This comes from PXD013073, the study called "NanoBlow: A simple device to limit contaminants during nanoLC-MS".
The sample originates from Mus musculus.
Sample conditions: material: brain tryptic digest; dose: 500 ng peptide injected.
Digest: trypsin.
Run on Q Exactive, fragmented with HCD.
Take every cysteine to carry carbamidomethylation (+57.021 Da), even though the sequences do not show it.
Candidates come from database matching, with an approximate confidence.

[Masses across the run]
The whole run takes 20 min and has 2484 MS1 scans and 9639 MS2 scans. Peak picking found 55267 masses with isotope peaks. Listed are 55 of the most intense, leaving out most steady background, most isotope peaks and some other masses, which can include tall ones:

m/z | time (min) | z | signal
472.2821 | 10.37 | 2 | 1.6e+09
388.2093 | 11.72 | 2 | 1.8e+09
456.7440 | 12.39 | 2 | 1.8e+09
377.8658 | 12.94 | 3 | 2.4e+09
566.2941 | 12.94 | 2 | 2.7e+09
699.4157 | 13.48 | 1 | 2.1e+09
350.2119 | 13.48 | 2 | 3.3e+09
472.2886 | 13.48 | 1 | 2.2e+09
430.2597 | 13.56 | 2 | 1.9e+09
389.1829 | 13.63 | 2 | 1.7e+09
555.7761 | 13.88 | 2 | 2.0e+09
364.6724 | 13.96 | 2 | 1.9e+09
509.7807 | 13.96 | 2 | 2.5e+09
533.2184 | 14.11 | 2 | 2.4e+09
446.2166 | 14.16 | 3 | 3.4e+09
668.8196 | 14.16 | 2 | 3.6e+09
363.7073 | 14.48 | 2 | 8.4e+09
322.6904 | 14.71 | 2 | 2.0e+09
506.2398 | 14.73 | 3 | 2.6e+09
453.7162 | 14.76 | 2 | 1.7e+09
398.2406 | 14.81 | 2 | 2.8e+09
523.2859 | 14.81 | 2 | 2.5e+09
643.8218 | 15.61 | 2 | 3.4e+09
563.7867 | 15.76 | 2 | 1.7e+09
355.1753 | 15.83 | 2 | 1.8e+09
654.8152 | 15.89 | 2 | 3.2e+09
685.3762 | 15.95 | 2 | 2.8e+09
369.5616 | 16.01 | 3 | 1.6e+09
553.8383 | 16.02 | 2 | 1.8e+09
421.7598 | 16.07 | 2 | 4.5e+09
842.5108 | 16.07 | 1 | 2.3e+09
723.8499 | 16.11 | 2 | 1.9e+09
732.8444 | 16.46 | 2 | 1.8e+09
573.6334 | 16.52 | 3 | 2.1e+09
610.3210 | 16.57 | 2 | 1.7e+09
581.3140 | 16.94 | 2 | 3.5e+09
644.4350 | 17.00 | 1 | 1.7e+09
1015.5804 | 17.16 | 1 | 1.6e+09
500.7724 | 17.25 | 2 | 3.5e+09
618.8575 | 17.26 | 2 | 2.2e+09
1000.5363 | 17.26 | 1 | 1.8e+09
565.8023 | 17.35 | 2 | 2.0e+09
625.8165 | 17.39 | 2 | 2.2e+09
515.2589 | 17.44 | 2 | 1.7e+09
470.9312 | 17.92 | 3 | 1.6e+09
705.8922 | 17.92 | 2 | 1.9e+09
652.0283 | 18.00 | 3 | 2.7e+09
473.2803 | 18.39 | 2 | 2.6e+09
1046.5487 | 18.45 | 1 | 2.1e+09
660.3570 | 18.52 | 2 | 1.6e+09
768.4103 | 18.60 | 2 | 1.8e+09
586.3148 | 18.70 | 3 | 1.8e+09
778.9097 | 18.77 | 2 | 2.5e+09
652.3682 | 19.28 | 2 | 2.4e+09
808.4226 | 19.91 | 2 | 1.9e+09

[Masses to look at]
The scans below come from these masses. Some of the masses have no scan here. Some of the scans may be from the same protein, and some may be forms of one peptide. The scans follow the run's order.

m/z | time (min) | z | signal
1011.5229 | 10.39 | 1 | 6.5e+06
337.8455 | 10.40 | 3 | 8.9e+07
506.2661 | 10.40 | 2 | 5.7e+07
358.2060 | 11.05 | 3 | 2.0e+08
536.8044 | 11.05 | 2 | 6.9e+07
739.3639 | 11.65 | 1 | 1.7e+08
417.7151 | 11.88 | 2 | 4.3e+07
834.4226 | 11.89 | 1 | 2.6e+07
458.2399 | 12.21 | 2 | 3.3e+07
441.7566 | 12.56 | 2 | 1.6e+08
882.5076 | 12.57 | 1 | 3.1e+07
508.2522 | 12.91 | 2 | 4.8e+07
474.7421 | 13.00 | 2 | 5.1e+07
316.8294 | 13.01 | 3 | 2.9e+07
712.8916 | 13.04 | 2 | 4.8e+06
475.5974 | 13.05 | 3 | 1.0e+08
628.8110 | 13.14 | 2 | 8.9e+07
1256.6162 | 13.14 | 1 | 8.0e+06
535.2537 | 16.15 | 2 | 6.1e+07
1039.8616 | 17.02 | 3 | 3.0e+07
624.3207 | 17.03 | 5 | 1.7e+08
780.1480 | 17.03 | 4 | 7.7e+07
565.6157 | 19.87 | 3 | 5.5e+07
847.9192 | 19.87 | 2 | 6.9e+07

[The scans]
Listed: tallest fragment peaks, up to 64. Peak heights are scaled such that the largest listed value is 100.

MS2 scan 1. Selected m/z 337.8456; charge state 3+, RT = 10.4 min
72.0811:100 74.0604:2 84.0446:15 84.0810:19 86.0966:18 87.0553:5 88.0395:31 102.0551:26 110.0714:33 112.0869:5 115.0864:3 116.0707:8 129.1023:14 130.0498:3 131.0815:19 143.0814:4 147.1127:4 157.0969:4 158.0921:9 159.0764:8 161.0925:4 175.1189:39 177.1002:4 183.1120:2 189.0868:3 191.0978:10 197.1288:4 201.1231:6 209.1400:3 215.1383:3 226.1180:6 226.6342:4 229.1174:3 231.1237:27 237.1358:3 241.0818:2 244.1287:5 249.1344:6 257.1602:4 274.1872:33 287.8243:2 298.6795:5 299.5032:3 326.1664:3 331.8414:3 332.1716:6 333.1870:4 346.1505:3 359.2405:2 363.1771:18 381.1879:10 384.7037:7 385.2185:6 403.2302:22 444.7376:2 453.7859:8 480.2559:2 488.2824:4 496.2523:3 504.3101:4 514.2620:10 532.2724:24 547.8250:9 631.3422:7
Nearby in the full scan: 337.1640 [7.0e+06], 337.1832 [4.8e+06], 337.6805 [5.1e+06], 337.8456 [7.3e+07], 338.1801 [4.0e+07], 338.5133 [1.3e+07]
Labelled peaks: 175.1189 is y1, 274.1872 is y2, 403.2302 is y3, 532.2724 is y4, 631.3422 is y5, 384.7037 is y6 2+, 299.5032 is y7 3+, 244.1287 is b2, 381.1879 is b3, 191.0978 is b3 2+, 480.2559 is b4, 158.0921 is y1-NH3, 257.1602 is y2-NH3, 385.2185 is y3-H2O, 514.2620 is y4-H2O, 226.1180 is b2-H2O, 363.1771 is b3-H2O, 88.0395 is a1, 331.8414 is precursor-H2O 3+, 332.1716 is precursor-NH3 3+, 201.1231 is VE-CO internal, 209.1400 is HV-CO internal, 229.1174 is VE internal, 237.1358 is HV internal, 72.0811 is imm(V), 84.0446 is imm(E-H2O), 84.0810 is imm(K-NH3), 102.0551 is imm(E), 110.0714 is imm(H), 112.0869 is imm(R-NH3)
Assignment: DKHVEEVR
Match confidence: secure, 99%
Protein: Stathmin (Stmn1, P54227)

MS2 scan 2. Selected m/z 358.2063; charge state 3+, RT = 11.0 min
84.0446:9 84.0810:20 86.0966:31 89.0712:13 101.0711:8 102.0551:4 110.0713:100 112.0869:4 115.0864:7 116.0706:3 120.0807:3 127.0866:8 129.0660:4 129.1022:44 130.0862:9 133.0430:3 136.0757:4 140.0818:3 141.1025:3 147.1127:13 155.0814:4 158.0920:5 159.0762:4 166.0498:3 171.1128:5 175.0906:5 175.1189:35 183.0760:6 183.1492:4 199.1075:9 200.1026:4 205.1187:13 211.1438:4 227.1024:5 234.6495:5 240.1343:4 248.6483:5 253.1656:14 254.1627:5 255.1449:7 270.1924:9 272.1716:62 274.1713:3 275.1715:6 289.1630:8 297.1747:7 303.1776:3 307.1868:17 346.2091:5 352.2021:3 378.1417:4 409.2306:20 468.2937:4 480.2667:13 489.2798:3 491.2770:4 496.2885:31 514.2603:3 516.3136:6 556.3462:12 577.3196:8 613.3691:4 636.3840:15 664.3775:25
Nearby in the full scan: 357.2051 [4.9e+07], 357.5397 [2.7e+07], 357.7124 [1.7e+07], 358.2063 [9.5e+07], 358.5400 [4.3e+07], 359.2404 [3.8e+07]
Labelled peaks: 175.1189 is y1, 272.1716 is y2, 409.2306 is y3, 205.1187 is y3 2+, 480.2667 is y4, 577.3196 is y5, 289.1630 is y5 2+, 270.1924 is b2, 496.2885 is b4, 248.6483 is b4 2+, 297.1747 is b5 2+, 664.3775 is b6, 158.0920 is y1-NH3, 254.1627 is y2-H2O, 255.1449 is y2-NH3, 253.1656 is b2-NH3, 127.0866 is b2-NH3 2+, 240.1343 is b4-NH3 2+, 468.2937 is a4, 636.3840 is a6, 352.2021 is precursor-H2O 3+, 199.1075 is PE-CO internal, 227.1024 is PE internal, 84.0446 is imm(E-H2O), 86.0966 is imm(L/I), 102.0551 is imm(E), 110.0713 is imm(H), 112.0869 is imm(R-NH3)
Assignment: IRPEPAHPR
Match confidence: secure, 99%
Protein: Cell adhesion molecule 3 (Cadm3, Q99N28)

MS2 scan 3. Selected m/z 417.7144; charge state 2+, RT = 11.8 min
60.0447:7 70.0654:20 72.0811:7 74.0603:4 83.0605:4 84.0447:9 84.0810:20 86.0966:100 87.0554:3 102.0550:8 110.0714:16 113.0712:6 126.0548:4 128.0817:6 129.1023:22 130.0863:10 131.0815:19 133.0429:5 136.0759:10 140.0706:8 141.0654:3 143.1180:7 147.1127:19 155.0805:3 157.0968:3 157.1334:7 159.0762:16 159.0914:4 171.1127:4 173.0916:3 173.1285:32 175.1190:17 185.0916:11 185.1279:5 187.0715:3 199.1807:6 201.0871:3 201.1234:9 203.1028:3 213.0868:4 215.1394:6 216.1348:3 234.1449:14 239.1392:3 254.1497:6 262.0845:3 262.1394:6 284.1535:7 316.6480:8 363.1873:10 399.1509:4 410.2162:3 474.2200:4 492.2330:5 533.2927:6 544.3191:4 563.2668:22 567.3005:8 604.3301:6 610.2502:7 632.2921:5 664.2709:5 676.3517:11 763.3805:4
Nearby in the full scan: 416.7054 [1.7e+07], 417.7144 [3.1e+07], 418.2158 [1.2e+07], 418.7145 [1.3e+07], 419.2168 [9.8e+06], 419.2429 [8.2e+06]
Labelled peaks: 147.1127 is y1, 262.1394 is y2, 363.1873 is y3, 492.2330 is y4, 563.2668 is y5, 676.3517 is y6, 763.3805 is y7, 159.0762 is b2, 129.1023 is y1-H2O, 130.0863 is y1-NH3, 474.2200 is y4-H2O, 141.0654 is b2-H2O, 254.1497 is b3-H2O, 131.0815 is a2, 60.0447 is imm(S), 74.0603 is imm(T), 84.0447 is imm(E-H2O), 84.0810 is imm(K-NH3), 86.0966 is imm(L/I), 102.0550 is imm(E)
Assignment: ASLAETDK
Match confidence: secure, 99%
Protein: V-type proton ATPase catalytic subunit A (Atp6v1a, P50516)

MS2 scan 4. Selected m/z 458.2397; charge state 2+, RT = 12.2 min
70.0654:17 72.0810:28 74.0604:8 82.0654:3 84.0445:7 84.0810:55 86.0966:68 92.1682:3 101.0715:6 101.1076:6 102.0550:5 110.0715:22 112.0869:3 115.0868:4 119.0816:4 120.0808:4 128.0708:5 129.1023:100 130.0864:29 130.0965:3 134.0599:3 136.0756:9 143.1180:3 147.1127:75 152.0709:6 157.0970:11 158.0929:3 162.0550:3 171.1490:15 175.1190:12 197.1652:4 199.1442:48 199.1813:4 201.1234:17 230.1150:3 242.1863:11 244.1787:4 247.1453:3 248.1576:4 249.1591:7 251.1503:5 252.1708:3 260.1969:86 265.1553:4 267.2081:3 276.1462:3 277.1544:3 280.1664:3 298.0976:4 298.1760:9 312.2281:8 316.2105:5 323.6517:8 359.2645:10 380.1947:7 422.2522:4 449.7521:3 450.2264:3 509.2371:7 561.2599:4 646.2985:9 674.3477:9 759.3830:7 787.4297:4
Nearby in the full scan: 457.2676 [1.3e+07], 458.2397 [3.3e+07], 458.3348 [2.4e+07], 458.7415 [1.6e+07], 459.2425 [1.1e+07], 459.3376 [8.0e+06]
Labelled peaks: 147.1127 is y1, 248.1576 is y2, 509.2371 is y4, 646.2985 is y5, 323.6517 is y5 2+, 759.3830 is y6, 380.1947 is y6 2+, 157.0970 is b2, 130.0864 is y1-NH3, 252.1708 is b3-H2O, 129.1023 is a2, 242.1863 is a3, 251.1503 is LH internal, 298.0976 is HC internal, 72.0810 is imm(V), 74.0604 is imm(T), 84.0810 is imm(K-NH3), 86.0966 is imm(L/I), 101.1076 is imm(K), 110.0715 is imm(H)
Assignment: GVLHCTTK
Match confidence: probable, 95%
Protein: 2',3'-cyclic-nucleotide 3'-phosphodiesterase (Cnp, P16330)

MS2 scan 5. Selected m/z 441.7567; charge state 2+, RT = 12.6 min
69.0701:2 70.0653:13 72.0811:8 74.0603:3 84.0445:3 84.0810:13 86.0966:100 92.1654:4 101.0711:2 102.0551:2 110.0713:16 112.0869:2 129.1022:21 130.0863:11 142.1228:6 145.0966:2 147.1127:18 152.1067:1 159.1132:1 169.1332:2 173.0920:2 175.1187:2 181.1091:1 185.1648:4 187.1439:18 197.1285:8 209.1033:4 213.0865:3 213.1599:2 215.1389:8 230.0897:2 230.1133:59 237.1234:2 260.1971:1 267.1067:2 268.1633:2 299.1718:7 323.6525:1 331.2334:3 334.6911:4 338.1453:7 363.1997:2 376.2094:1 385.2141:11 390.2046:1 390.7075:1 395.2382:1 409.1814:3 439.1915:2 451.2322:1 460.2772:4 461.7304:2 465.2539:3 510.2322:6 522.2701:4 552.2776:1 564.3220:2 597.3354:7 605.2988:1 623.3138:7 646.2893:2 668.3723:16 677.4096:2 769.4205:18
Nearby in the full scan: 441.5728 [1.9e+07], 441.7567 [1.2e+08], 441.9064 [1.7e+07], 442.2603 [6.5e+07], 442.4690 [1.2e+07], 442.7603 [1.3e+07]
Labelled peaks: 147.1127 is y1, 260.1971 is y2, 331.2334 is y3, 460.2772 is y4, 597.3354 is y5, 299.1718 is y5 2+, 668.3723 is y6, 334.6911 is y6 2+, 769.4205 is y7, 385.2141 is y7 2+, 215.1389 is b2, 552.2776 is b5, 623.3138 is b6, 129.1022 is y1-H2O, 130.0863 is y1-NH3, 376.2094 is y7-H2O 2+, 197.1285 is b2-H2O, 268.1633 is b3-H2O, 605.2988 is b6-H2O, 187.1439 is a2, 145.0966 is TA-CO internal, 173.0920 is TA internal, 181.1091 is AH-CO internal, 209.1033 is AH internal, 267.1067 is HE internal, 338.1453 is AHE internal, 409.1814 is AHEA internal, 439.1915 is TAHE internal, 451.2322 is HEAL internal, 74.0603 is imm(T), 84.0445 is imm(E-H2O), 84.0810 is imm(K-NH3), 86.0966 is imm(L/I), 102.0551 is imm(E), 110.0713 is imm(H)
Assignment: ITAHEALK
Match confidence: secure, 99%
Protein: Calcium/calmodulin-dependent protein kinase type II subunit beta (Camk2b, P28652)

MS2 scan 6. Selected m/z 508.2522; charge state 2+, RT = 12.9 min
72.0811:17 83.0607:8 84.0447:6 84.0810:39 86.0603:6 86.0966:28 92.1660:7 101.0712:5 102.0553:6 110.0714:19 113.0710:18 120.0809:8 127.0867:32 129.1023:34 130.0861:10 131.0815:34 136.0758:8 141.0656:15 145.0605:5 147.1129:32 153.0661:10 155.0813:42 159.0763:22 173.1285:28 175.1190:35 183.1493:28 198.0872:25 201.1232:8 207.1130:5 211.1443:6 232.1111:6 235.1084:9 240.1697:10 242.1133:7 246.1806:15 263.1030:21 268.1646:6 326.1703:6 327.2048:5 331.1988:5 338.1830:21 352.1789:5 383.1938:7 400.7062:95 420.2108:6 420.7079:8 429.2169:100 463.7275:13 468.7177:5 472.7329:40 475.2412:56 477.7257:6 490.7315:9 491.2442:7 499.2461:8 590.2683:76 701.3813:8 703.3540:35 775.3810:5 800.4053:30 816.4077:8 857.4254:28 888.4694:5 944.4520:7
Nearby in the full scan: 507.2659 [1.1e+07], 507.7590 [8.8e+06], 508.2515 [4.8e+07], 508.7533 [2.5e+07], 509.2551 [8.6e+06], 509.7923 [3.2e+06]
Labelled peaks: 175.1190 is y1, 338.1830 is y2, 475.2412 is y3, 590.2683 is y4, 703.3540 is y5, 352.1789 is y5 2+, 800.4053 is y6, 400.7062 is y6 2+, 857.4254 is y7, 429.2169 is y7 2+, 944.4520 is y8, 472.7329 is y8 2+, 159.0763 is b2, 420.2108 is y7-H2O 2+, 420.7079 is y7-NH3 2+, 463.7275 is y8-H2O 2+, 141.0656 is b2-H2O, 198.0872 is b3-H2O, 131.0815 is a2, 499.2461 is precursor-H2O 2+, 127.0867 is GP-CO internal, 145.0605 is SG internal, 155.0813 is GP internal, 183.1493 is PI-CO internal, 211.1443 is PI internal, 242.1133 is SGP internal, 268.1646 is GPI internal, 326.1703 is PID internal, 383.1938 is GPID internal, 86.0966 is imm(L/I), 110.0714 is imm(H), 136.0758 is imm(Y)
Assignment: ASGPIDHYR
Match confidence: secure, 99%
Protein: Tenascin-R (Tnr, Q8BYI9)

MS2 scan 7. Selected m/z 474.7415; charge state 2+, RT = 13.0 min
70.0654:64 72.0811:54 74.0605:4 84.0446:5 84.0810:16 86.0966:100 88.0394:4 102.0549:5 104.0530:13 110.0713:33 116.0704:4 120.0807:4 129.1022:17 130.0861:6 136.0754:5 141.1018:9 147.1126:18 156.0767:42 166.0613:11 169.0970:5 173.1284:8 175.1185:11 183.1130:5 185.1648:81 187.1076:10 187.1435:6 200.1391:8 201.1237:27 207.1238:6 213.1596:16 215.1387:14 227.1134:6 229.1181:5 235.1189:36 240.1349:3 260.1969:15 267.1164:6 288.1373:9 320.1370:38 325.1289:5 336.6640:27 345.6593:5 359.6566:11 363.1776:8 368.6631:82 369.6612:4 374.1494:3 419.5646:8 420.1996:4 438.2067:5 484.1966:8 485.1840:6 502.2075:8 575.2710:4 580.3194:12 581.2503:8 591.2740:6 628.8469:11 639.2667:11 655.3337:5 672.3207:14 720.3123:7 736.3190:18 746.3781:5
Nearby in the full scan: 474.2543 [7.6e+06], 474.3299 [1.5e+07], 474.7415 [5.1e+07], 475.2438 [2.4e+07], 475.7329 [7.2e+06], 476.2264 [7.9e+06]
Labelled peaks: 156.0767 is y1, 227.1134 is y2, 374.1494 is y3, 502.2075 is y4, 639.2667 is y5, 320.1370 is y5 2+, 736.3190 is y6, 368.6631 is y6 2+, 213.1596 is b2, 438.2067 is y4-CH4SO, 484.1966 is y4-H2O, 485.1840 is y4-NH3, 575.2710 is y5-CH4SO, 288.1373 is y5-CH4SO 2+, 672.3207 is y6-CH4SO, 336.6640 is y6-CH4SO 2+, 185.1648 is a2, 207.1238 is PH-CO internal, 235.1189 is PH internal, 363.1776 is PHQ internal, 581.2503 is PHQM[Oxidation]A internal, 70.0654 is imm(P), 72.0811 is imm(V), 84.0446 is imm(Q-NH3), 86.0966 is imm(L/I), 104.0530 is imm(M), 110.0713 is imm(H)
Assignment: LVPHQM[Oxidation]AH
Match confidence: secure, 99%
Protein: Cytochrome c oxidase subunit 5B, mitochondrial (Cox5b, P19536)

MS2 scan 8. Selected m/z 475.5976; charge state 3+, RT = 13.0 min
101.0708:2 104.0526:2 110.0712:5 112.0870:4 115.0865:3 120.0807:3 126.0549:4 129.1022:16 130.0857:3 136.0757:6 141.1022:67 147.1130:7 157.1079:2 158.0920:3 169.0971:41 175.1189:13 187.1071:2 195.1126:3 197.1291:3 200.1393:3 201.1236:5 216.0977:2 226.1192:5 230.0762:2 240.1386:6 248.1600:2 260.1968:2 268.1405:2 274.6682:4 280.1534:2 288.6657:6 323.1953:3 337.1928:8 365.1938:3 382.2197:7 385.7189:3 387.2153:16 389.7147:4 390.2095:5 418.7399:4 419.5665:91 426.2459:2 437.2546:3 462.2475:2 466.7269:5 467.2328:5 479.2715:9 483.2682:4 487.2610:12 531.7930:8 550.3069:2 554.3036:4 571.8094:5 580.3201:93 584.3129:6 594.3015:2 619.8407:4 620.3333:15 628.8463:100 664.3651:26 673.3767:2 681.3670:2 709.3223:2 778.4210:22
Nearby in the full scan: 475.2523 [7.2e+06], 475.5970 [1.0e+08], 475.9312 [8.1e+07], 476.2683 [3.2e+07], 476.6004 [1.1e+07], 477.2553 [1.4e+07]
Labelled peaks: 175.1189 is y1, 390.2095 is y4, 487.2610 is y5, 584.3129 is y6, 681.3670 is y7, 778.4210 is y8, 389.7147 is y8 2+, 531.7930 is y10 2+, 580.3201 is y11 2+, 387.2153 is y11 3+, 628.8463 is y12 2+, 419.5665 is y12 3+, 664.3651 is y13 2+, 169.0971 is b2, 157.1079 is y1-H2O, 158.0920 is y1-NH3, 571.8094 is y11-NH3 2+, 619.8407 is y12-H2O 2+, 620.3333 is y12-NH3 2+, 141.1022 is a2, 195.1126 is PP internal, 216.0977 is SGA internal, 226.1192 is PQ internal, 382.2197 is PQR internal, 479.2715 is PPQR internal, 673.3767 is PPQRPP internal, 101.0708 is imm(Q), 112.0870 is imm(R-NH3)
Assignment: PAPPQRPPPPSGAR
Match confidence: secure, 99%
Protein: Synaptojanin-1 (Synj1, Q8CHC4)

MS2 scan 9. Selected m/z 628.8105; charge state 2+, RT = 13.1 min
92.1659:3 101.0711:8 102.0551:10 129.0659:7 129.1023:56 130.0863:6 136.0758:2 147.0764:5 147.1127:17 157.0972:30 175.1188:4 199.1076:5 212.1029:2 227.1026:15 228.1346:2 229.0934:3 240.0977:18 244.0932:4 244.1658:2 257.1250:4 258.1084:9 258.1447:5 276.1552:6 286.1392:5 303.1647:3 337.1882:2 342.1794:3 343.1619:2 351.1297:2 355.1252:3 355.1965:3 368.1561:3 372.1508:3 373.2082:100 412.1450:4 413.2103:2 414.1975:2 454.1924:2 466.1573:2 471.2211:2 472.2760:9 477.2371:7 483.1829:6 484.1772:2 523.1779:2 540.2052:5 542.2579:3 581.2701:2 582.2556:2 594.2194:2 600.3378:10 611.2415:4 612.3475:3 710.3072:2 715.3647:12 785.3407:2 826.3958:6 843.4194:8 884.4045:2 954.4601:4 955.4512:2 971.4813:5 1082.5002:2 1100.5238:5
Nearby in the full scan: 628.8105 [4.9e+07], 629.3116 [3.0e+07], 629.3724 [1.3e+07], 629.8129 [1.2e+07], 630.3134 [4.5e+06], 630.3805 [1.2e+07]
Labelled peaks: 147.1127 is y1, 276.1552 is y2, 373.2082 is y3, 472.2760 is y4, 600.3378 is y6, 715.3647 is y7, 843.4194 is y8, 971.4813 is y9, 1100.5238 is y10, 157.0972 is b2, 286.1392 is b3, 414.1975 is b4, 542.2579 is b5, 785.3407 is b8, 884.4045 is b9, 130.0863 is y1-NH3, 355.1965 is y3-H2O, 826.3958 is y8-NH3, 413.2103 is y8-H2O 2+, 954.4601 is y9-NH3, 477.2371 is y9-H2O 2+, 1082.5002 is y10-H2O, 129.1023 is a2, 258.1447 is a3, 129.0659 is GA internal, 199.1076 is PE-CO internal, 227.1026 is PE internal, 228.1346 is GAV internal, 240.0977 is EQ-H2O internal, 244.0932 is QD internal, 257.1250 is QQ internal, 258.1084 is EQ internal, 343.1619 is DGAV internal, 372.1508 is QQD internal, 101.0711 is imm(Q), 102.0551 is imm(E)
Assignment: GVEQQDGAVPEK
Match confidence: secure, 99%
Protein: Microtubule-associated protein 1A (Map1a, Q9QYR6)

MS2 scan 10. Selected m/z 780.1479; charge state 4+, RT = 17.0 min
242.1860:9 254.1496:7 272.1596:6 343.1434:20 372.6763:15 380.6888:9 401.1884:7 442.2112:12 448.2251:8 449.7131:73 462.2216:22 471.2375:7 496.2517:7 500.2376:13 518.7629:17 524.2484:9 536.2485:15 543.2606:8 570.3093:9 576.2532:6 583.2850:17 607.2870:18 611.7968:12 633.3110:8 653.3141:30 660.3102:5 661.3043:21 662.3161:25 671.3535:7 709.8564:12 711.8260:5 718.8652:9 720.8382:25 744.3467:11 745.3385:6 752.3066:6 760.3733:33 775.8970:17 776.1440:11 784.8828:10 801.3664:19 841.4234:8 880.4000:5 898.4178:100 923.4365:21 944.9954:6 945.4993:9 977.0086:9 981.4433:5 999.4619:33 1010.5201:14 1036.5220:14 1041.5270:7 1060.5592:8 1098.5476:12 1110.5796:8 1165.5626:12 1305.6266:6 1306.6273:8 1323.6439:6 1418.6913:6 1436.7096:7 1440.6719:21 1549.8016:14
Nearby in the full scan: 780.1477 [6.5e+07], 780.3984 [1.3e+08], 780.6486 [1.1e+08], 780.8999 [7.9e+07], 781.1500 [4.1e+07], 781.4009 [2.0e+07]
Labelled peaks: 536.2485 is y4, 607.2870 is y5, 744.3467 is y6, 372.6763 is y6 2+, 801.3664 is y7, 401.1884 is y7 2+, 898.4178 is y8, 449.7131 is y8 2+, 999.4619 is y9, 500.2376 is y9 2+, 1098.5476 is y10, 1440.6719 is y13, 720.8382 is y13 2+, 784.8828 is y14 2+, 841.4234 is y15 2+, 977.0086 is y18 2+, 1041.5270 is y19 2+, 272.1596 is b3, 524.2484 is b5, 661.3043 is b6, 760.3733 is b7, 380.6888 is b7 2+, 923.4365 is b8, 462.2216 is b8 2+, 1036.5220 is b9, 518.7629 is b9 2+, 1165.5626 is b10, 583.2850 is b10 2+, 611.7968 is b11 2+, 1323.6439 is b12, 662.3161 is b12 2+, 1436.7096 is b13, 718.8652 is b13 2+, 1549.8016 is b14, 944.9954 is b17 2+, 1010.5201 is b18 2+, 1110.5796 is b20 2+, 880.4000 is y8-H2O, 711.8260 is y13-H2O 2+, 254.1496 is b3-H2O, 1305.6266 is b12-H2O, 653.3141 is b12-H2O 2+, 1418.6913 is b13-H2O, 709.8564 is b13-H2O 2+, 496.2517 is a5, 633.3110 is a6, 775.8970 is precursor-NH3 4+, 242.1860 is LK internal, 343.1434 is PNM internal, 442.2112 is PNMV internal, 471.2375 is KPNM internal, 543.2606 is PNMVT internal, 776.1440 is precursor-NH3 4+ M+1, 945.4993 is b17 2+ M+1, 1306.6273 is b12-H2O M+1
Assignment: ALSDHHVYLEGTLLKPNMVTPGHACTQK
Match confidence: secure, 99%
Protein: Fructose-bisphosphate aldolase A (Aldoa, P05064)

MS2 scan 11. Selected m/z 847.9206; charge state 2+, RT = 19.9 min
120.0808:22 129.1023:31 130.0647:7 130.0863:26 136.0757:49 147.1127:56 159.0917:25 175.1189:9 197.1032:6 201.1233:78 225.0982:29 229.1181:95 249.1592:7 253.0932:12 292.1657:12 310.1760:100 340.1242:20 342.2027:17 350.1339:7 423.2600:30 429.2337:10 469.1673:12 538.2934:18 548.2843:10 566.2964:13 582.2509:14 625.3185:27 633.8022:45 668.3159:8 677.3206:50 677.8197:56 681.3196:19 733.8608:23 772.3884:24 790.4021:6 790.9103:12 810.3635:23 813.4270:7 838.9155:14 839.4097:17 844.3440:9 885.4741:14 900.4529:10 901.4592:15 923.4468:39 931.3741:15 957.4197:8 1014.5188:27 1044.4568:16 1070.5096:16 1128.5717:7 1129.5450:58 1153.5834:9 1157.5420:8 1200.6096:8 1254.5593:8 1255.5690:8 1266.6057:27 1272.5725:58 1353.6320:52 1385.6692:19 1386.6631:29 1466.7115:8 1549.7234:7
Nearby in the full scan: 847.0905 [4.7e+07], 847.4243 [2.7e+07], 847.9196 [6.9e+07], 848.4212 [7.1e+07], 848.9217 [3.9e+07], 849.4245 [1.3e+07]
Labelled peaks: 147.1127 is y1, 310.1760 is y2, 423.2600 is y3, 625.3185 is y5, 772.3884 is y6, 885.4741 is y7, 1014.5188 is y8, 1129.5450 is y9, 1266.6057 is y10, 633.8022 is y10 2+, 1353.6320 is y11, 677.3206 is y11 2+, 1466.7115 is y12, 733.8608 is y12 2+, 790.4021 is y13 2+, 229.1181 is b2, 342.2027 is b3, 429.2337 is b4, 566.2964 is b5, 681.3196 is b6, 810.3635 is b7, 923.4468 is b8, 1070.5096 is b9, 1157.5420 is b10, 1272.5725 is b11, 1385.6692 is b12, 129.1023 is y1-H2O, 130.0863 is y1-NH3, 292.1657 is y2-H2O, 668.3159 is y11-H2O 2+, 548.2843 is b5-H2O, 1254.5593 is b11-H2O, 201.1233 is a2, 838.9155 is precursor-H2O 2+, 839.4097 is precursor-NH3 2+, 197.1032 is SH-CO internal, 225.0982 is SH internal, 253.0932 is HD internal, 340.1242 is SHD internal, 350.1339 is FSD internal, 469.1673 is SHDE internal, 120.0808 is imm(F), 136.0757 is imm(Y), 677.8197 is y11 2+ M+1, 790.9103 is y13 2+ M+1, 1255.5690 is b11-H2O M+1, 1386.6631 is b12 M+1
Assignment: DLISHDELFSDIYK
Match confidence: secure, 99%
Protein: Translationally-controlled tumor protein (Tpt1, P63028)

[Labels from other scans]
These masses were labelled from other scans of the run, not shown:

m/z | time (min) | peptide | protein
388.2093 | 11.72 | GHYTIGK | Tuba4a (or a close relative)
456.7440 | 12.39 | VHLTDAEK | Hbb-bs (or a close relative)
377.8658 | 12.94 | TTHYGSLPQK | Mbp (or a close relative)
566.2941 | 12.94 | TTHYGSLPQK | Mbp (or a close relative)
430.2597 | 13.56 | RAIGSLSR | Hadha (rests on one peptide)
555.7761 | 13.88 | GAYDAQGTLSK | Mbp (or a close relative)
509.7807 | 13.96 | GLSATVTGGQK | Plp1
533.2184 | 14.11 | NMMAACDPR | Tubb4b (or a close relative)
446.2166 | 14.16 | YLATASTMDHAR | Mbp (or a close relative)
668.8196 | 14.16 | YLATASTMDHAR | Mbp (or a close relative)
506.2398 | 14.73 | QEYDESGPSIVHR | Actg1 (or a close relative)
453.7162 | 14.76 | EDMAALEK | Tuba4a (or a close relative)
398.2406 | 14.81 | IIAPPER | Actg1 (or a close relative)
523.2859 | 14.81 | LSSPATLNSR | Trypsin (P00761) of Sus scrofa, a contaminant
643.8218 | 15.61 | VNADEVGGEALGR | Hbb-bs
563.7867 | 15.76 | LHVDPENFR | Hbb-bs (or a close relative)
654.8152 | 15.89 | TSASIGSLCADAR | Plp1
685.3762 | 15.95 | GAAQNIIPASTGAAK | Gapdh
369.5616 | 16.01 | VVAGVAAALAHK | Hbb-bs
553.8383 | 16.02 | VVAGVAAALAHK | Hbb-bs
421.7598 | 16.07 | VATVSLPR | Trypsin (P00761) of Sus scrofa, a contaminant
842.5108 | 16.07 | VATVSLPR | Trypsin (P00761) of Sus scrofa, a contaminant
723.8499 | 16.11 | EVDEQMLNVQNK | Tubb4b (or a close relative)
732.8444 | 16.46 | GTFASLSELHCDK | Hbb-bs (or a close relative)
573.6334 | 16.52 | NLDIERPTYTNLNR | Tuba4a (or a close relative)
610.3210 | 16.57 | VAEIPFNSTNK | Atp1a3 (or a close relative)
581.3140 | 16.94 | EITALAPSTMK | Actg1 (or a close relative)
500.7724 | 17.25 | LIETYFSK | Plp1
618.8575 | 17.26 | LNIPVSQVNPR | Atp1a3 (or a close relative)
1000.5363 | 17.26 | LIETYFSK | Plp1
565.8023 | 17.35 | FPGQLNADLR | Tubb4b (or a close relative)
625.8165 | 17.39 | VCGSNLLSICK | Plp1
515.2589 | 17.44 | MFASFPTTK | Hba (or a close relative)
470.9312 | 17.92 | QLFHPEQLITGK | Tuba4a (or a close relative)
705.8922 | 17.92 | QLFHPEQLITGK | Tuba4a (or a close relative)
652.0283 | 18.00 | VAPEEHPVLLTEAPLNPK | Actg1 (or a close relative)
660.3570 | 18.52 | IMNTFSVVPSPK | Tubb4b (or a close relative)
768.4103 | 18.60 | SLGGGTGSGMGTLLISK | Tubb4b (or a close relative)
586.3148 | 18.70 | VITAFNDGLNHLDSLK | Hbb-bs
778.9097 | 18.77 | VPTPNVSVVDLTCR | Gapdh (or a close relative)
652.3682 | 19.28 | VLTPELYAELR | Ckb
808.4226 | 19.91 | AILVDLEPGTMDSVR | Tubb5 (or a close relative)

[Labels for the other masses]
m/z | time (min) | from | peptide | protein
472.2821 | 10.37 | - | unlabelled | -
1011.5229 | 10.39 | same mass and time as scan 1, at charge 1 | DKHVEEVR | Stmn1
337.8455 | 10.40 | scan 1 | DKHVEEVR | Stmn1
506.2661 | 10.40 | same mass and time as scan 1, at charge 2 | DKHVEEVR | Stmn1
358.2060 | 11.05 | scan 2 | IRPEPAHPR | Cadm3
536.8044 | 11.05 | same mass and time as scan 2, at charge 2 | IRPEPAHPR | Cadm3
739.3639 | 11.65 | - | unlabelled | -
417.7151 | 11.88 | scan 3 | ASLAETDK | Atp6v1a
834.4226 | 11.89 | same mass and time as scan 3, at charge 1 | ASLAETDK | Atp6v1a
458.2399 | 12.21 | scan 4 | GVLHCTTK | Cnp
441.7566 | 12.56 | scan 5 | ITAHEALK | Camk2b
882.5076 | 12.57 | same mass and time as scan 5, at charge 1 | ITAHEALK | Camk2b
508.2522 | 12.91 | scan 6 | ASGPIDHYR | Tnr
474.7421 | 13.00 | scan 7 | LVPHQM[Oxidation]AH | Cox5b
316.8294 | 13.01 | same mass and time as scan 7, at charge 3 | LVPHQM[Oxidation]AH | Cox5b
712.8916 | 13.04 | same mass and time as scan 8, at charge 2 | PAPPQRPPPPSGAR | Synj1
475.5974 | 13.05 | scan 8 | PAPPQRPPPPSGAR | Synj1
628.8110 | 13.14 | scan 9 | GVEQQDGAVPEK | Map1a
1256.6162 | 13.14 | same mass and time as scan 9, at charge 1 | GVEQQDGAVPEK | Map1a
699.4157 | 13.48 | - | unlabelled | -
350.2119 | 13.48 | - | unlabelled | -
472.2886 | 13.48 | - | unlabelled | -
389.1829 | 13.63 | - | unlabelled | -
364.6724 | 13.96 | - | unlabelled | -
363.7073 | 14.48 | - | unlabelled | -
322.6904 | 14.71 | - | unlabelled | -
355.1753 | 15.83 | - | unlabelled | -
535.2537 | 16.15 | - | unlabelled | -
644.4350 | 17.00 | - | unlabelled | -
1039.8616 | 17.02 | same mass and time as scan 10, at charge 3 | ALSDHHVYLEGTLLKPNMVTPGHACTQK | Aldoa
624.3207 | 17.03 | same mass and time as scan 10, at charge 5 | ALSDHHVYLEGTLLKPNMVTPGHACTQK | Aldoa
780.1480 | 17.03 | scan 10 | ALSDHHVYLEGTLLKPNMVTPGHACTQK | Aldoa
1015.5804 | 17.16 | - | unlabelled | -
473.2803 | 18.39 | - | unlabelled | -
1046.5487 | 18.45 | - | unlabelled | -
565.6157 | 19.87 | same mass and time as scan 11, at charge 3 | DLISHDELFSDIYK | Tpt1
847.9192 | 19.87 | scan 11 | DLISHDELFSDIYK | Tpt1